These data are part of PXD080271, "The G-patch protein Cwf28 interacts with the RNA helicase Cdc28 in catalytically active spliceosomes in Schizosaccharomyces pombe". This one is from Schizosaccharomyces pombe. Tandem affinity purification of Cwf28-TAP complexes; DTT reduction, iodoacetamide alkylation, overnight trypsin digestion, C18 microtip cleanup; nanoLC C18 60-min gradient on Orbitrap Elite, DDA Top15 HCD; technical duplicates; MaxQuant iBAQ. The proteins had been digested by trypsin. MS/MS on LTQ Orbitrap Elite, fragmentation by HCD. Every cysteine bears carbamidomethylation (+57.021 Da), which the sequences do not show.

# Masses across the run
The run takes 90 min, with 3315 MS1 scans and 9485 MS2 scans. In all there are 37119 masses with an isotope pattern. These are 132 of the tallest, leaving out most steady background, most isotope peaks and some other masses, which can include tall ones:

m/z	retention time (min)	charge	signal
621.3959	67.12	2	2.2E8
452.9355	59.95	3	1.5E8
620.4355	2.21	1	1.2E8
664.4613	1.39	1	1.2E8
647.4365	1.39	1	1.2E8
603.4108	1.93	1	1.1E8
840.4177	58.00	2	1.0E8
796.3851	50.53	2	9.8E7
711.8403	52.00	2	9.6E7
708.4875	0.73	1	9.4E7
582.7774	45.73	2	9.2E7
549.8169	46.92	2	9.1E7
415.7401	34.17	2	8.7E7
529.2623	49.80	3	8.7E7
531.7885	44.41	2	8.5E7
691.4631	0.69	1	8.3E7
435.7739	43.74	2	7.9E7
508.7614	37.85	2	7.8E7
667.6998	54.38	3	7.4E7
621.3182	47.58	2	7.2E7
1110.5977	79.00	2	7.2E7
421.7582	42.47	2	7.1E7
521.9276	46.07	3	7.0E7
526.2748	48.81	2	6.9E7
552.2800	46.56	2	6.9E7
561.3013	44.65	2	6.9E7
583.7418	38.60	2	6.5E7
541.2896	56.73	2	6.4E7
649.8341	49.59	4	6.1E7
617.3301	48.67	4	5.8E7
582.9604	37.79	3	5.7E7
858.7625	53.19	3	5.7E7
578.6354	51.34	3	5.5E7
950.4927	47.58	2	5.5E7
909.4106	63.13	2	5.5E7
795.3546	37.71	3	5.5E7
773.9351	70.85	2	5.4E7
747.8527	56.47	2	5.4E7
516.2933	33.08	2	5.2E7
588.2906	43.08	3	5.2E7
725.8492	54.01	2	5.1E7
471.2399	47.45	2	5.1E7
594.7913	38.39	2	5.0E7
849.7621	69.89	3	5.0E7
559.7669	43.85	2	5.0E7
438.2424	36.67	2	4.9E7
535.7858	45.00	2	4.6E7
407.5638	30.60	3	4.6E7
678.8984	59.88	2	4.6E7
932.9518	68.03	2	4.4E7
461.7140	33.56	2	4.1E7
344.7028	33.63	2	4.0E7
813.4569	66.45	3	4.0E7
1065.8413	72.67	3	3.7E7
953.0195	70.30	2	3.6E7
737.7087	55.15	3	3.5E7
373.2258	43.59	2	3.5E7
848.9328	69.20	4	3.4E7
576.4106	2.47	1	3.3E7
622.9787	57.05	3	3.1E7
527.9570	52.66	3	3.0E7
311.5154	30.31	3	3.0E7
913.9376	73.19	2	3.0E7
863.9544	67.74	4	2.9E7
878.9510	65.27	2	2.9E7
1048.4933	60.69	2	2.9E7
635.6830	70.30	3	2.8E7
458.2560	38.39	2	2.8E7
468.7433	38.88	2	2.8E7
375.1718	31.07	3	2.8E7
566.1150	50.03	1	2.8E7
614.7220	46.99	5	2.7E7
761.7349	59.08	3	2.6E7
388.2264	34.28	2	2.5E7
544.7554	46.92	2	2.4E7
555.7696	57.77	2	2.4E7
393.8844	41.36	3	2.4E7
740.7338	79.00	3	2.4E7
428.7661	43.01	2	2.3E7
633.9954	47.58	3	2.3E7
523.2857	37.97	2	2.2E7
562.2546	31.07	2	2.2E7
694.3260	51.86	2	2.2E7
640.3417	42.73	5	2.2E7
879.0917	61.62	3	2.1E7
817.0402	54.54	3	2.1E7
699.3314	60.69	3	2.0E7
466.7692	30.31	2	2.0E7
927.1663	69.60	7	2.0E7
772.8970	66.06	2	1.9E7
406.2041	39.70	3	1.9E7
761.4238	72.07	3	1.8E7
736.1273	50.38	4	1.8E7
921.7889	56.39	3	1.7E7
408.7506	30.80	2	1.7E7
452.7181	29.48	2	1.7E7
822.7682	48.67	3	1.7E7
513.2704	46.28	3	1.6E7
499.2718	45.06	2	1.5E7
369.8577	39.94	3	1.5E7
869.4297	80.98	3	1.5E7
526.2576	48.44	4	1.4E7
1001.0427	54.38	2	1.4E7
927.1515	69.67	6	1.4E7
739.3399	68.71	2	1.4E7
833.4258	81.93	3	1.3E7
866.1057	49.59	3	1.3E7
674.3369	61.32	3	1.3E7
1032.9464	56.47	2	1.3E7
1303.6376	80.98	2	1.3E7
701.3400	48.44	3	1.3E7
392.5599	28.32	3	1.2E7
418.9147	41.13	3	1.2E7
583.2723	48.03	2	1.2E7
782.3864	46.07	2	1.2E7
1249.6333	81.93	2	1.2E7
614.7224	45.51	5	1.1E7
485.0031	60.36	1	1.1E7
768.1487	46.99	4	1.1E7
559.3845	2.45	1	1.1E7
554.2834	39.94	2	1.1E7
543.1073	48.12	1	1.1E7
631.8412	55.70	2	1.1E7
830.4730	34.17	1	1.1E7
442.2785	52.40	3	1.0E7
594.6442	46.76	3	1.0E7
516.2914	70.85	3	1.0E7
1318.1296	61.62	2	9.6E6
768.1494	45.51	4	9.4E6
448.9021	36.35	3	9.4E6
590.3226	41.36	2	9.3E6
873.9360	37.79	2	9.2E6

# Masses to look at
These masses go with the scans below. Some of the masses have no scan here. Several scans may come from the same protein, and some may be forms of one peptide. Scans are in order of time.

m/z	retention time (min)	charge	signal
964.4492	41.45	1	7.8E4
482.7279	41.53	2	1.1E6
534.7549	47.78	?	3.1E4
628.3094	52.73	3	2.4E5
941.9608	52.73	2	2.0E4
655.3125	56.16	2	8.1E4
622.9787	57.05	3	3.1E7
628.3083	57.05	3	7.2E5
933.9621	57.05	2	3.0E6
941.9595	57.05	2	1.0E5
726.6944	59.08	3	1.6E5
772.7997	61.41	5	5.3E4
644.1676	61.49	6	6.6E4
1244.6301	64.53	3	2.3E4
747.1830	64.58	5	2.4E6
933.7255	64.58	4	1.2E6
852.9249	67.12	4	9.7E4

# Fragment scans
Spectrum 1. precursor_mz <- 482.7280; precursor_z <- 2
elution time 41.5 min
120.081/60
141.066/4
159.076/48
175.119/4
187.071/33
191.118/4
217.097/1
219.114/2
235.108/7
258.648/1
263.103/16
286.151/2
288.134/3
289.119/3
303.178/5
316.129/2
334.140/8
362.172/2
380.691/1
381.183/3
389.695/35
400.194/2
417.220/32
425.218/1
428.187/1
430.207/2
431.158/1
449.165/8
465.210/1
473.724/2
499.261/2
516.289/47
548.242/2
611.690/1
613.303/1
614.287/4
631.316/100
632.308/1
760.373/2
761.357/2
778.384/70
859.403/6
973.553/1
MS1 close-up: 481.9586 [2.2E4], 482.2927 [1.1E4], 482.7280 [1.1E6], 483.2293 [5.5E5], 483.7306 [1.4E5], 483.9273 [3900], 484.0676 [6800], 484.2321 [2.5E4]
Call: DAFDVNQR [0.99]
Source protein: Pre-mRNA-splicing factor cwf28 (cwf28, O43031)
Marked peaks:
175.12  y1
303.18  y2
417.22  y3
516.29  y4
258.65  y4^2
631.32  y5
778.38  y6
389.70  y6^2
425.22  y7^2
187.07  b2
334.14  b3
449.17  b4
286.15  y2-17
400.19  y3-17
499.26  y4-17
613.30  y5-18
614.29  y5-17
760.37  y6-18
761.36  y6-17
380.69  y6-18^2
381.18  y6-17^2
316.13  b3-18
431.16  b4-18
159.08  a2
473.72  prec-18^2
191.12  int AF-28
219.11  int AF
235.11  int FD-28
263.10  int FD
362.17  int FDV
120.08  imm F

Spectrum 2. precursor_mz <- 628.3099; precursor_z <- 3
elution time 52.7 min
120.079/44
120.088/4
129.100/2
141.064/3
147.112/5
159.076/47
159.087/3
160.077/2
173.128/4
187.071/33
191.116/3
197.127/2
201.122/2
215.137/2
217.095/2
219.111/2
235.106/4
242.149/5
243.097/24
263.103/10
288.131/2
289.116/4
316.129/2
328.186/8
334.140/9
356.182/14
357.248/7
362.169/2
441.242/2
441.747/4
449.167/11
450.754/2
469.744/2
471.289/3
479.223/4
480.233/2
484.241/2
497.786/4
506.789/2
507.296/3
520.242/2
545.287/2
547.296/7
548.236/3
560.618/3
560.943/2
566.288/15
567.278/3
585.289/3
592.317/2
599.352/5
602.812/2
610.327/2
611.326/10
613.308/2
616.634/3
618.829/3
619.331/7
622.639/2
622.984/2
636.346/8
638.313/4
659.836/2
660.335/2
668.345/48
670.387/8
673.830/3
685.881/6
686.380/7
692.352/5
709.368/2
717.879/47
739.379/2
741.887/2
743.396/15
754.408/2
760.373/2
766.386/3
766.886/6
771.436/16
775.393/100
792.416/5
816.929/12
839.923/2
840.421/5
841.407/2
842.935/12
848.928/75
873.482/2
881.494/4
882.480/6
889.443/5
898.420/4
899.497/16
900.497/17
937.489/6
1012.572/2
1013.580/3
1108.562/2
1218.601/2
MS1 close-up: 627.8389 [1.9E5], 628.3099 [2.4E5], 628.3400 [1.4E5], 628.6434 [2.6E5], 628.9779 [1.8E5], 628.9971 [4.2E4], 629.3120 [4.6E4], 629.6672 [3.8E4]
Relative to scan 1, this peptide measures about 918.47 Da heavier. The peaks in common include scan 1's b2, b3 and b4. Moved by the same mass, divided by the ion's charge: that scan's y4^2 to 717.88 (y13^2 here), y6^2 to 848.93 (y15^2 here).
Call: DAFDVNQRPTFLGM[Oxidation]GAK [0.99]
Source protein: Pre-mRNA-splicing factor cwf28 (cwf28, O43031)
Marked peaks:
147.11  y1
479.22  y5
592.32  y6
739.38  y7
840.42  y8
937.49  y9
547.30  y10^2
611.33  y11^2
668.35  y12^2
717.88  y13^2
775.39  y14^2
848.93  y15^2
566.29  y15^3
187.07  b2
334.14  b3
449.17  b4
548.24  b5
201.12  y2-17
873.48  y9-64
602.81  y11-17^2
636.35  y12-64^2
659.84  y12-17^2
685.88  y13-64^2
709.37  y13-17^2
743.40  y14-64^2
766.39  y14-18^2
766.89  y14-17^2
816.93  y15-64^2
839.92  y15-18^2
316.13  b3-18
159.08  a2
520.24  a5
622.64  prec-17^3
191.12  int AF-28
219.11  int AF
235.11  int FD-28
263.10  int FD
362.17  int FDV
120.08  imm F
660.34  y12-17^2 isotope
686.38  y13-64^2 isotope

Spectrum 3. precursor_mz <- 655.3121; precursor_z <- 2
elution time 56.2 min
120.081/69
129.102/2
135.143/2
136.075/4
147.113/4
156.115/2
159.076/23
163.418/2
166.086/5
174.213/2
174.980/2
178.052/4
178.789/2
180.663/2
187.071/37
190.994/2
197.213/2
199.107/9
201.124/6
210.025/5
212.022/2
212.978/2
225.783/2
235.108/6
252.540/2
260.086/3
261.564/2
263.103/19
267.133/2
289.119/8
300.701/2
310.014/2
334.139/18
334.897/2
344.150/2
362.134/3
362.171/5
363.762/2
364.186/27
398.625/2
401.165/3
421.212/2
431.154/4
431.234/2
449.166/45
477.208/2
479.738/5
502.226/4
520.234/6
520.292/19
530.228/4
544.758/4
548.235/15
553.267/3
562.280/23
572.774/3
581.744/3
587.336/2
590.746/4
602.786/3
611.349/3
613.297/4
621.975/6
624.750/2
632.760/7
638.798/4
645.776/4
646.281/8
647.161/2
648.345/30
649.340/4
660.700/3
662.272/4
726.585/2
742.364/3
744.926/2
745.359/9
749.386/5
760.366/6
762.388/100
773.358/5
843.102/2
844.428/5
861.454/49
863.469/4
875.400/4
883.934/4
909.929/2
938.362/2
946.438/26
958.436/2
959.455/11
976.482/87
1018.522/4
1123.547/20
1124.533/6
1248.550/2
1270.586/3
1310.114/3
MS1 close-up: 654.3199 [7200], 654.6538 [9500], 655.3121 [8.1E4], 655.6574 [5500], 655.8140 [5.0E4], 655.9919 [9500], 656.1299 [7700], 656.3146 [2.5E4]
Relative to scan 1, the neutral mass is about 345.17 Da heavier. Shared peaks include scan 1's b2, b3 and b4. Moved by the same mass, divided by the ion's charge: scan 1's y1 to 520.29 (y4 here), y2 to 648.35 (y5 here), y3 to 762.39 (y6 here), y4 to 861.45 (y7 here), y4^2 to 431.23 (y7^2 here).
Call: DAFDVNQRPTF [0.99]
Source protein: Pre-mRNA-splicing factor cwf28 (cwf28, O43031)
Marked peaks:
166.09  y1
267.13  y2
364.19  y3
520.29  y4
648.35  y5
762.39  y6
861.45  y7
431.23  y7^2
976.48  y8
1123.55  y9
562.28  y9^2
187.07  b2
334.14  b3
449.17  b4
548.24  b5
662.27  b6
946.44  b8
572.77  b10^2
745.36  y6-17
844.43  y7-17
959.46  y8-17
479.74  y8-18^2
431.15  b4-18
530.23  b5-18
159.08  a2
199.11  int PT
235.11  int FD-28
263.10  int FD
362.17  int FDV
120.08  imm F

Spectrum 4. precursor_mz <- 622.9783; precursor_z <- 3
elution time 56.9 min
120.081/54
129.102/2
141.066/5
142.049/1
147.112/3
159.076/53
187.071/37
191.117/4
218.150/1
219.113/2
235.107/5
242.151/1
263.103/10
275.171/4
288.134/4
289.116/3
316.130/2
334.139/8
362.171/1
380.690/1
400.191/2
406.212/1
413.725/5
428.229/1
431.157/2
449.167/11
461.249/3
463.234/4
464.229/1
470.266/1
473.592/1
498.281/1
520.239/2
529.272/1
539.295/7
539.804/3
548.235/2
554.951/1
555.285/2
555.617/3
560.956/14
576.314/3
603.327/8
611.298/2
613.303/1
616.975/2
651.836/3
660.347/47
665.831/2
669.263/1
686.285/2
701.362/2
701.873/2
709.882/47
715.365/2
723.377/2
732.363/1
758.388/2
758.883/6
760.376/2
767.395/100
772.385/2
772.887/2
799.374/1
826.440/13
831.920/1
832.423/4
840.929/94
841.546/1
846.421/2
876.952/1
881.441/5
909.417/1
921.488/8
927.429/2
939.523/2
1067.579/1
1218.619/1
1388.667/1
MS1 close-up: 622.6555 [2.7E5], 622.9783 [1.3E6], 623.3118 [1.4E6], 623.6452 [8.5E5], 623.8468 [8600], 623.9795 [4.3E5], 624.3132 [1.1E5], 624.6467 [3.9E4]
Compared with scan 2, this peptide measures about 15.99 Da lighter. The peaks in common include that scan's b2, b3, b4, b5 and y1. Shifted by that mass, divided by the ion's charge: scan 2's y5 to 463.23, y6 to 576.31, y7 to 723.38, y9 to 921.49, y10^2 to 539.30.
Call: DAFDVNQRPTFLGMGAK [0.99]
Source protein: Pre-mRNA-splicing factor cwf28 (cwf28, O43031)
Marked peaks:
147.11  y1
218.15  y2
275.17  y3
406.21  y4
463.23  y5
576.31  y6
723.38  y7
921.49  y9
461.25  y9^2
539.30  y10^2
603.33  y11^2
660.35  y12^2
709.88  y13^2
767.40  y14^2
840.93  y15^2
560.96  y15^3
187.07  b2
334.14  b3
449.17  b4
548.24  b5
129.10  y1-18
651.84  y12-17^2
701.36  y13-17^2
758.39  y14-18^2
758.88  y14-17^2
831.92  y15-18^2
832.42  y15-17^2
316.13  b3-18
431.16  b4-18
159.08  a2
520.24  a5
616.98  prec-18^3
191.12  int AF-28
219.11  int AF
235.11  int FD-28
263.10  int FD
362.17  int FDV
498.28  int VNQR
120.08  imm F

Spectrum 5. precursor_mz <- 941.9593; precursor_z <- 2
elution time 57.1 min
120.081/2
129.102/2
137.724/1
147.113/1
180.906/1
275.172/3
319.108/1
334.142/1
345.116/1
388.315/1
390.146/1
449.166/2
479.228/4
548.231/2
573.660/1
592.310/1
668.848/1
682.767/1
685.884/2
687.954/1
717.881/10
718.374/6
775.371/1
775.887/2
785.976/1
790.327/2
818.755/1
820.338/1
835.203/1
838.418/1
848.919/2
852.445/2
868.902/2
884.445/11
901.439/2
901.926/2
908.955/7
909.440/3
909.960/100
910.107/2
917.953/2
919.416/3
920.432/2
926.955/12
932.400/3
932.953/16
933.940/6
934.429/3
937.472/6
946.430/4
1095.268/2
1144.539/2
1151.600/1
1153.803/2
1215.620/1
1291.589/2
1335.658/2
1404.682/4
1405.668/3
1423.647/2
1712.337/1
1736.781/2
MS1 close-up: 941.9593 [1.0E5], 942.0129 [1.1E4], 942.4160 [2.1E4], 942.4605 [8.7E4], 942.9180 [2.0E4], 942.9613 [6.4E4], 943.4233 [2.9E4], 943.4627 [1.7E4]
Same neutral mass as scan 2, at another charge, but 4 min later. Shared peaks include that scan's b4, b5, y1, y5, y6, y9, y13^2 and y15^2.
Call: DAFDVNQRPTFLGM[Oxidation]GAK [0.99]
Source protein: Pre-mRNA-splicing factor cwf28 (cwf28, O43031)
Marked peaks:
147.11  y1
275.17  y3
479.23  y5
592.31  y6
937.47  y9
1335.66  y12
717.88  y13^2
848.92  y15^2
884.45  y16^2
334.14  b3
449.17  b4
548.23  b5
790.33  b7
946.43  b8
1144.54  b10
1291.59  b11
1404.68  b12
1736.78  b16
868.90  b16^2
129.10  y1-18
920.43  y9-17
852.45  y16-64^2
909.96  prec-64^2
932.95  prec-18^2
120.08  imm F

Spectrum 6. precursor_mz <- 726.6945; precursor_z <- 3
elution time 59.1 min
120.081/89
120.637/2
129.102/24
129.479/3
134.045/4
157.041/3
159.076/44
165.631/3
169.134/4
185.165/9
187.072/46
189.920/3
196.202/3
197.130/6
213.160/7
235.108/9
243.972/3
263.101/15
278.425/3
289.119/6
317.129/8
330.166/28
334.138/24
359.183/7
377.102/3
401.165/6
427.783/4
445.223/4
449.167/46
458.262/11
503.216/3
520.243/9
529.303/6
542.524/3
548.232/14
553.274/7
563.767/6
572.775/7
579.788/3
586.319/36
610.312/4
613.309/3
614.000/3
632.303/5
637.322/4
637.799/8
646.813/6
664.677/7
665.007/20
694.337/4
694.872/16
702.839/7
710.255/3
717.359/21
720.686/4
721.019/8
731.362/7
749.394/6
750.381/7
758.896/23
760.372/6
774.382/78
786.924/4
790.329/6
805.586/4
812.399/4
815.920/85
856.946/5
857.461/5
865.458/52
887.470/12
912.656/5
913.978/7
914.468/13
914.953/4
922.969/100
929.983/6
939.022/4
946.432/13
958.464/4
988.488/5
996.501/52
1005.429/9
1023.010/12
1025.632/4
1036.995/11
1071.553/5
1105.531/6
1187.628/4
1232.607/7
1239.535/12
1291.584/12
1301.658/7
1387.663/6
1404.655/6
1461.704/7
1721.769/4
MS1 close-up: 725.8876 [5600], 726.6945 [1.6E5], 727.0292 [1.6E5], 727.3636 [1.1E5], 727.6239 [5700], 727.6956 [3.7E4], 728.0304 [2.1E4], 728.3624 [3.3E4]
Against scan 4, the neutral mass is about 311.15 Da heavier. The peaks in common include scan 4's b2, b3, b4 and b5. Shifted by that mass: scan 4's y1 to 458.26 (y4 here), y2 to 529.30 (y5 here), y3 to 586.32 (y6 here), y4 to 717.36 (y7 here), y5 to 774.38 (y8 here).
Call: DAFDVNQRPTFLGMGAKPVD [0.99]
Source protein: Pre-mRNA-splicing factor cwf28 (cwf28, O43031)
Marked peaks:
134.05  y1
330.17  y3
458.26  y4
529.30  y5
586.32  y6
717.36  y7
359.18  y7^2
774.38  y8
887.47  y9
694.87  y13^2
758.90  y14^2
815.92  y15^2
865.46  y16^2
922.97  y17^2
996.50  y18^2
187.07  b2
334.14  b3
449.17  b4
548.23  b5
790.33  b7
946.43  b8
572.78  b10^2
1291.58  b11
702.84  b12^2
1461.70  b13
731.36  b13^2
1023.01  b19^2
750.38  y14-17^2
856.95  y16-17^2
913.98  y17-18^2
914.47  y17-17^2
563.77  b10-18^2
637.80  b11-17^2
1387.66  b12-17
694.34  b12-17^2
159.08  a2
520.24  a5
720.69  prec-18^3
721.02  prec-17^3
169.13  int PV-28
197.13  int PV
235.11  int FD-28
263.10  int FD
317.13  int GMGA
120.08  imm F

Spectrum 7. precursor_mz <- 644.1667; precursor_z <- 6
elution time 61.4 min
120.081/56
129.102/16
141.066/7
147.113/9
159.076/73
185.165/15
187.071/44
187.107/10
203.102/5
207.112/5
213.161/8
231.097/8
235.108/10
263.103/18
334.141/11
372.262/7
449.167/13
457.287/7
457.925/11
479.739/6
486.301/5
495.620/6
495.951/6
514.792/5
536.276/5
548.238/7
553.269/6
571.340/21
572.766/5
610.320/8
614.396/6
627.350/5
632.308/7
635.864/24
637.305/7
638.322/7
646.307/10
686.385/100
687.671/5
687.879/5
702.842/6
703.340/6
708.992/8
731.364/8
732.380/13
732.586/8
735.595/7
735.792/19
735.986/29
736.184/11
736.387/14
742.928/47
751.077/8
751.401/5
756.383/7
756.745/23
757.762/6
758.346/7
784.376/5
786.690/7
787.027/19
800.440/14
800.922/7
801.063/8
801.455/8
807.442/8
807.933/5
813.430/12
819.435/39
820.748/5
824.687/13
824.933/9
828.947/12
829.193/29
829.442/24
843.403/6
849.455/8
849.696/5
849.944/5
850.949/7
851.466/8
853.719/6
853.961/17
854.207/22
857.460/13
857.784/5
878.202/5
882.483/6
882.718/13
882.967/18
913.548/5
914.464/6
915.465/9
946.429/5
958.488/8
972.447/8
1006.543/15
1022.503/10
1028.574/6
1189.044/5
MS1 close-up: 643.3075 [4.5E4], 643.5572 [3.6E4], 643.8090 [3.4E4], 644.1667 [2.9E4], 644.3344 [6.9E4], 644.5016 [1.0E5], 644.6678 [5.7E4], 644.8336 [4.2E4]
Against scan 6, this peptide measures about 1681.89 Da heavier. Recurring here: scan 6's b2, b3, b4, b5, b8, b10^2, b12^2 and b13^2.
Call: DAFDVNQRPTFLGMGAKPVDSELTELDIWKNPKK [0.99]
Source protein: Pre-mRNA-splicing factor cwf28 (cwf28, O43031)
Marked peaks:
147.11  y1
372.26  y3
486.30  y4
614.40  y5
913.55  y7
457.29  y7^2
1028.57  y8
514.79  y8^2
571.34  y9^2
635.86  y10^2
686.39  y11^2
457.93  y11^3
742.93  y12^2
495.62  y12^3
807.44  y13^2
850.95  y14^2
1006.54  y17^2
756.75  y20^3
800.44  y21^3
819.44  y22^3
187.07  b2
334.14  b3
449.17  b4
548.24  b5
946.43  b8
572.77  b10^2
646.31  b11^2
702.84  b12^2
731.36  b13^2
129.10  y1-18
627.35  y10-17^2
637.31  b11-18^2
159.08  a2
203.10  int TE-28
231.10  int TE
235.11  int FD-28
263.10  int FD
120.08  imm F
495.95  y12^3 isotope
703.34  b12^2 isotope

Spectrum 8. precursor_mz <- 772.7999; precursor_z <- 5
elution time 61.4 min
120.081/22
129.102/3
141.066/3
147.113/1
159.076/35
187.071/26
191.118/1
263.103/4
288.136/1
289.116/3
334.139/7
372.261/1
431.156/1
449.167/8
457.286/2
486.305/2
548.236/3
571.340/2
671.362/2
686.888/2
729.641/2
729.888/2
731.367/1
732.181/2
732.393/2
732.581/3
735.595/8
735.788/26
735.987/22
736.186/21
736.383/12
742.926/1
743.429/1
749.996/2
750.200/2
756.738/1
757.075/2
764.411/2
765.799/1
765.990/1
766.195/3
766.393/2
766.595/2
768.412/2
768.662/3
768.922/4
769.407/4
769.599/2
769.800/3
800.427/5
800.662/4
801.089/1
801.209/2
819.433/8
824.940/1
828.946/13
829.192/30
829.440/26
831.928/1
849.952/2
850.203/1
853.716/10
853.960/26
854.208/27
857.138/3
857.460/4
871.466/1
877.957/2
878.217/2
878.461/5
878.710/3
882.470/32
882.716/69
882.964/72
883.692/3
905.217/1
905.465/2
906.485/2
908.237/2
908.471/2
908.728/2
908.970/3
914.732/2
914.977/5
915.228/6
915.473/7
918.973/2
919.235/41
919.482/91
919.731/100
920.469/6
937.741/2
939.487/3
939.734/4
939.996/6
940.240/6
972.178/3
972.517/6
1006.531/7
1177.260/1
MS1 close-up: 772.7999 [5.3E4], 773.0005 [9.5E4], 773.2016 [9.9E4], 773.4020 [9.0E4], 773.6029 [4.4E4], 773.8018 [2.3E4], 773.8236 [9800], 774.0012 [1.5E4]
Same neutral mass as scan 7, in a different charge state and at about the same time. Shared peaks include scan 7's y3, y4, y7^2, y9^2, y12^2, y17^2, y21^3 and y22^3.
Call: DAFDVNQRPTFLGMGAKPVDSELTELDIWKNPKK [0.99]
Source protein: Pre-mRNA-splicing factor cwf28 (cwf28, O43031)
Marked peaks:
147.11  y1
372.26  y3
486.31  y4
457.29  y7^2
571.34  y9^2
742.93  y12^2
908.47  y15^2
1006.53  y17^2
671.36  y17^3
800.43  y21^3
819.43  y22^3
972.18  y26^3
187.07  b2
334.14  b3
449.17  b4
548.24  b5
731.37  b13^2
129.10  y1-18
431.16  b4-18
159.08  a2
120.08  imm F
743.43  y12^2 isotope
908.97  y15^2 isotope
972.52  y26^3 isotope

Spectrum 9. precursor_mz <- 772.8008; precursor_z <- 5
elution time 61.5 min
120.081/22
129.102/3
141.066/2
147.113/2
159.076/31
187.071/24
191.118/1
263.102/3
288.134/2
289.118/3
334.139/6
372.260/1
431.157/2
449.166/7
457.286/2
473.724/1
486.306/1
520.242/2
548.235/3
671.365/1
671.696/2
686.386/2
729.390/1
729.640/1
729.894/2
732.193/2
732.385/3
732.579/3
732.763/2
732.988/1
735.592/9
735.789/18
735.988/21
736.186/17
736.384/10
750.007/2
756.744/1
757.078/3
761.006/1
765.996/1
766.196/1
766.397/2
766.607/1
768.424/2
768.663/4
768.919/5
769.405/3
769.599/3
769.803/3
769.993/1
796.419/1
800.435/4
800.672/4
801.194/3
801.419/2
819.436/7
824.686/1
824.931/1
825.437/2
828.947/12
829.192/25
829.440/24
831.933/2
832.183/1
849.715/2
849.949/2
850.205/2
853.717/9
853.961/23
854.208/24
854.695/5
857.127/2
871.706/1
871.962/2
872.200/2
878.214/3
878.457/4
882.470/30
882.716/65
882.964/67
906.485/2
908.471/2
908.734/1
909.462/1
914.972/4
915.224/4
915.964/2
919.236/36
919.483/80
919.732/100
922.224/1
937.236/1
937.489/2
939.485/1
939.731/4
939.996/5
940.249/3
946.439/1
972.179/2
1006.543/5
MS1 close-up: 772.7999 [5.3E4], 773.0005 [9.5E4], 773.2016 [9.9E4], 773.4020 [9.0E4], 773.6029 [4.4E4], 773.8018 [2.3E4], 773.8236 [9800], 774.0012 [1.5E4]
The same precursor as scan 8 and at about the same time. Recurring here: that scan's y4, y7^2, y15^2, y17^2, y17^3, y21^3, y22^3 and y26^3.
Call: DAFDVNQRPTFLGMGAKPVDSELTELDIWKNPKK [0.90]
Source protein: Pre-mRNA-splicing factor cwf28 (cwf28, O43031)
Marked peaks:
147.11  y1
372.26  y3
486.31  y4
457.29  y7^2
686.39  y11^2
908.47  y15^2
1006.54  y17^2
671.37  y17^3
756.74  y20^3
800.44  y21^3
819.44  y22^3
857.13  y23^3
972.18  y26^3
735.59  y32^5
187.07  b2
334.14  b3
449.17  b4
548.24  b5
946.44  b8
473.72  b8^2
129.10  y1-18
431.16  b4-18
915.96  b17-18^2
159.08  a2
520.24  a5
769.41  prec-17^5
120.08  imm F
671.70  y17^3 isotope
735.79  y32^5 isotope
735.99  y32^5 2nd isotope
736.19  y32^5 3rd isotope
757.08  y20^3 isotope
769.60  prec-17^5 isotope
769.80  prec-17^5 2nd isotope

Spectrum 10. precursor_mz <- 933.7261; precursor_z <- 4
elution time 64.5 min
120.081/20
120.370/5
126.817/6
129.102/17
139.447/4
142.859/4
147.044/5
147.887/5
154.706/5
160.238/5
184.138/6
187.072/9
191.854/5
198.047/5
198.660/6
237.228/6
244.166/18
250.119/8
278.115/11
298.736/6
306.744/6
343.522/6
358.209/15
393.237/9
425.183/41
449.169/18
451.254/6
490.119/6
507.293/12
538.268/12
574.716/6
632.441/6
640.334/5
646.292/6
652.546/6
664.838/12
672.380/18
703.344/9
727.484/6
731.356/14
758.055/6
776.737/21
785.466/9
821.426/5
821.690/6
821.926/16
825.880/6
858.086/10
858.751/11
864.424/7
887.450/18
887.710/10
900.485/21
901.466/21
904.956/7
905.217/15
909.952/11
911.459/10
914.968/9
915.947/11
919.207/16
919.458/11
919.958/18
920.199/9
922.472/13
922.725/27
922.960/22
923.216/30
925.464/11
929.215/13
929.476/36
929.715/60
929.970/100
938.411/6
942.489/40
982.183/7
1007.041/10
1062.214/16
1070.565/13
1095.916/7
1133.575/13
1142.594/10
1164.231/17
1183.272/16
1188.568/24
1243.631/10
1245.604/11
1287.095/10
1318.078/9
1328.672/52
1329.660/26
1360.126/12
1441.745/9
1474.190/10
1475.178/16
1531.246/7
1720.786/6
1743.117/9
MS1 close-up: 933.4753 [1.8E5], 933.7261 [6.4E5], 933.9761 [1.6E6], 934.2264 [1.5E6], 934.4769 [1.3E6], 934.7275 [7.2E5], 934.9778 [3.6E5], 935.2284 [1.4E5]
Against scan 7, this peptide measures about 128.08 Da lighter. Recurring here: that scan's b2, b4 and b13^2. Shifted by that mass, divided by the ion's charge: that scan's y7 to 785.47 (y6 here), y7^2 to 393.24 (y6^2 here), y8 to 900.49 (y7 here), y9^2 to 507.29 (y8^2 here), y17^2 to 942.49 (y16^2 here).
Call: DAFDVNQRPTFLGMGAKPVDSELTELDIWKNPK [0.99]
Source protein: Pre-mRNA-splicing factor cwf28 (cwf28, O43031)
Marked peaks:
244.17  y2
358.21  y3
672.38  y5
785.47  y6
393.24  y6^2
900.49  y7
507.29  y8^2
942.49  y16^2
1070.57  y19^2
776.74  y21^3
929.48  y25^3
1062.21  y28^3
1133.58  y30^3
187.07  b2
449.17  b4
731.36  b13^2
1720.79  b16
1188.57  b22^2
1474.19  b27^2
129.10  y1-18
915.95  b17-18^2
929.22  prec-18^4
120.08  imm F

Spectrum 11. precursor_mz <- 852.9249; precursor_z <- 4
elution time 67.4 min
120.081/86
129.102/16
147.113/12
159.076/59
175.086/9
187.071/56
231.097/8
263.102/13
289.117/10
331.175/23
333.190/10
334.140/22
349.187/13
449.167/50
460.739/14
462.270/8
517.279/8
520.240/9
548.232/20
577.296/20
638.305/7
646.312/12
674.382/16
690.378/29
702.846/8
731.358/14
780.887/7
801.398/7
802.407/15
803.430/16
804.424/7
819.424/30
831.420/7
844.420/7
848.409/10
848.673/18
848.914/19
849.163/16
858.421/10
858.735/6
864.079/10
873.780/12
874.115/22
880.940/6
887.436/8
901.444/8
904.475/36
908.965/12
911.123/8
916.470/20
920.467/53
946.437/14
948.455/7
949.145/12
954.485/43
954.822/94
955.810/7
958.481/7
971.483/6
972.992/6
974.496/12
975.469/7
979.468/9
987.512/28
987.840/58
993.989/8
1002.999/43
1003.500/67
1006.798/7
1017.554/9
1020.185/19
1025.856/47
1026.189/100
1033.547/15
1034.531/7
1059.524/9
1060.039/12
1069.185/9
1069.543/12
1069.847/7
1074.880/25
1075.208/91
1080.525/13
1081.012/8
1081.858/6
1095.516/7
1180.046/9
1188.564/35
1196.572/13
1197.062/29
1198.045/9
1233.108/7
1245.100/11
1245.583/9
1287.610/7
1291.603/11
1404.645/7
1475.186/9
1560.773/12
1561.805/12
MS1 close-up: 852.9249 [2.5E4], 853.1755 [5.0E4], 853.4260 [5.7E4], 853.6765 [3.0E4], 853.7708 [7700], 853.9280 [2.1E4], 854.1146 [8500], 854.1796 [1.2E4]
Relative to scan 2, the neutral mass is about 1525.76 Da heavier. The peaks in common include that scan's b2, b3, b4, b5 and y1. Shifted by that mass, divided by the ion's charge: that scan's y15^3 to 1074.88 (y28^3 here).
Call: DAFDVNQRPTFLGMGAKPVDSELTELDIW[Oxidation]K [0.99]
Source protein: Pre-mRNA-splicing factor cwf28 (cwf28, O43031)
Marked peaks:
147.11  y1
349.19  y2
462.27  y3
577.30  y4
690.38  y5
819.42  y6
920.47  y7
460.74  y7^2
1033.55  y8
517.28  y8^2
1560.77  y13
780.89  y13^2
908.97  y16^2
974.50  y17^2
1003.00  y18^2
1059.52  y19^2
873.78  y23^3
916.47  y24^3
954.49  y25^3
987.51  y26^3
1025.86  y27^3
1074.88  y28^3
187.07  b2
334.14  b3
449.17  b4
548.23  b5
946.44  b8
1291.60  b11
646.31  b11^2
702.85  b12^2
731.36  b13^2
1080.53  b20^2
1188.56  b22^2
1245.10  b23^2
864.08  b24^3
129.10  y1-18
331.18  y2-18
802.41  y6-17
993.99  y18-18^2
1180.05  b22-17^2
159.08  a2
520.24  a5
848.41  prec-18^4
848.67  prec-17^4
231.10  int TE
263.10  int FD
120.08  imm F
874.12  y23^3 isotope
954.82  y25^3 isotope
987.84  y26^3 isotope
1003.50  y18^2 isotope
1026.19  y27^3 isotope
1075.21  y28^3 isotope

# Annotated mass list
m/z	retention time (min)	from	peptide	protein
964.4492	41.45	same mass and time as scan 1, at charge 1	DAFDVNQR	cwf28
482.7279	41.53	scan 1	DAFDVNQR	cwf28
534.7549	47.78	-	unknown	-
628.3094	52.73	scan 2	DAFDVNQRPTFLGM[Oxidation]GAK	cwf28
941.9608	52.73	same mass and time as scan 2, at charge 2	DAFDVNQRPTFLGM[Oxidation]GAK	cwf28
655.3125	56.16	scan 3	DAFDVNQRPTF	cwf28
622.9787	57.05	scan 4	DAFDVNQRPTFLGMGAK	cwf28
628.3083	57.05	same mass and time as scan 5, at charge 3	DAFDVNQRPTFLGM[Oxidation]GAK	cwf28
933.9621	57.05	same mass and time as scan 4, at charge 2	DAFDVNQRPTFLGMGAK	cwf28
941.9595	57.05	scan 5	DAFDVNQRPTFLGM[Oxidation]GAK	cwf28
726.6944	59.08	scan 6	DAFDVNQRPTFLGMGAKPVD	cwf28
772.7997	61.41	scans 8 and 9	DAFDVNQRPTFLGMGAKPVDSELTELDIWKNPKK	cwf28
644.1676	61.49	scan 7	DAFDVNQRPTFLGMGAKPVDSELTELDIWKNPKK	cwf28
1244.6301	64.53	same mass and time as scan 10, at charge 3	DAFDVNQRPTFLGMGAKPVDSELTELDIWKNPK	cwf28
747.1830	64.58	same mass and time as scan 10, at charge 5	DAFDVNQRPTFLGMGAKPVDSELTELDIWKNPK	cwf28
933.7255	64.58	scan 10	DAFDVNQRPTFLGMGAKPVDSELTELDIWKNPK	cwf28
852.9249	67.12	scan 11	DAFDVNQRPTFLGMGAKPVDSELTELDIW[Oxidation]K	cwf28

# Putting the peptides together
- Scans 1, 2, 3, 4, 5, 6, 7, 8, 9, 10 and 11: 7 peptides of Pre-mRNA-splicing factor cwf28 (cwf28, O43031). These scans cover residues 214-247 of its 381 residues.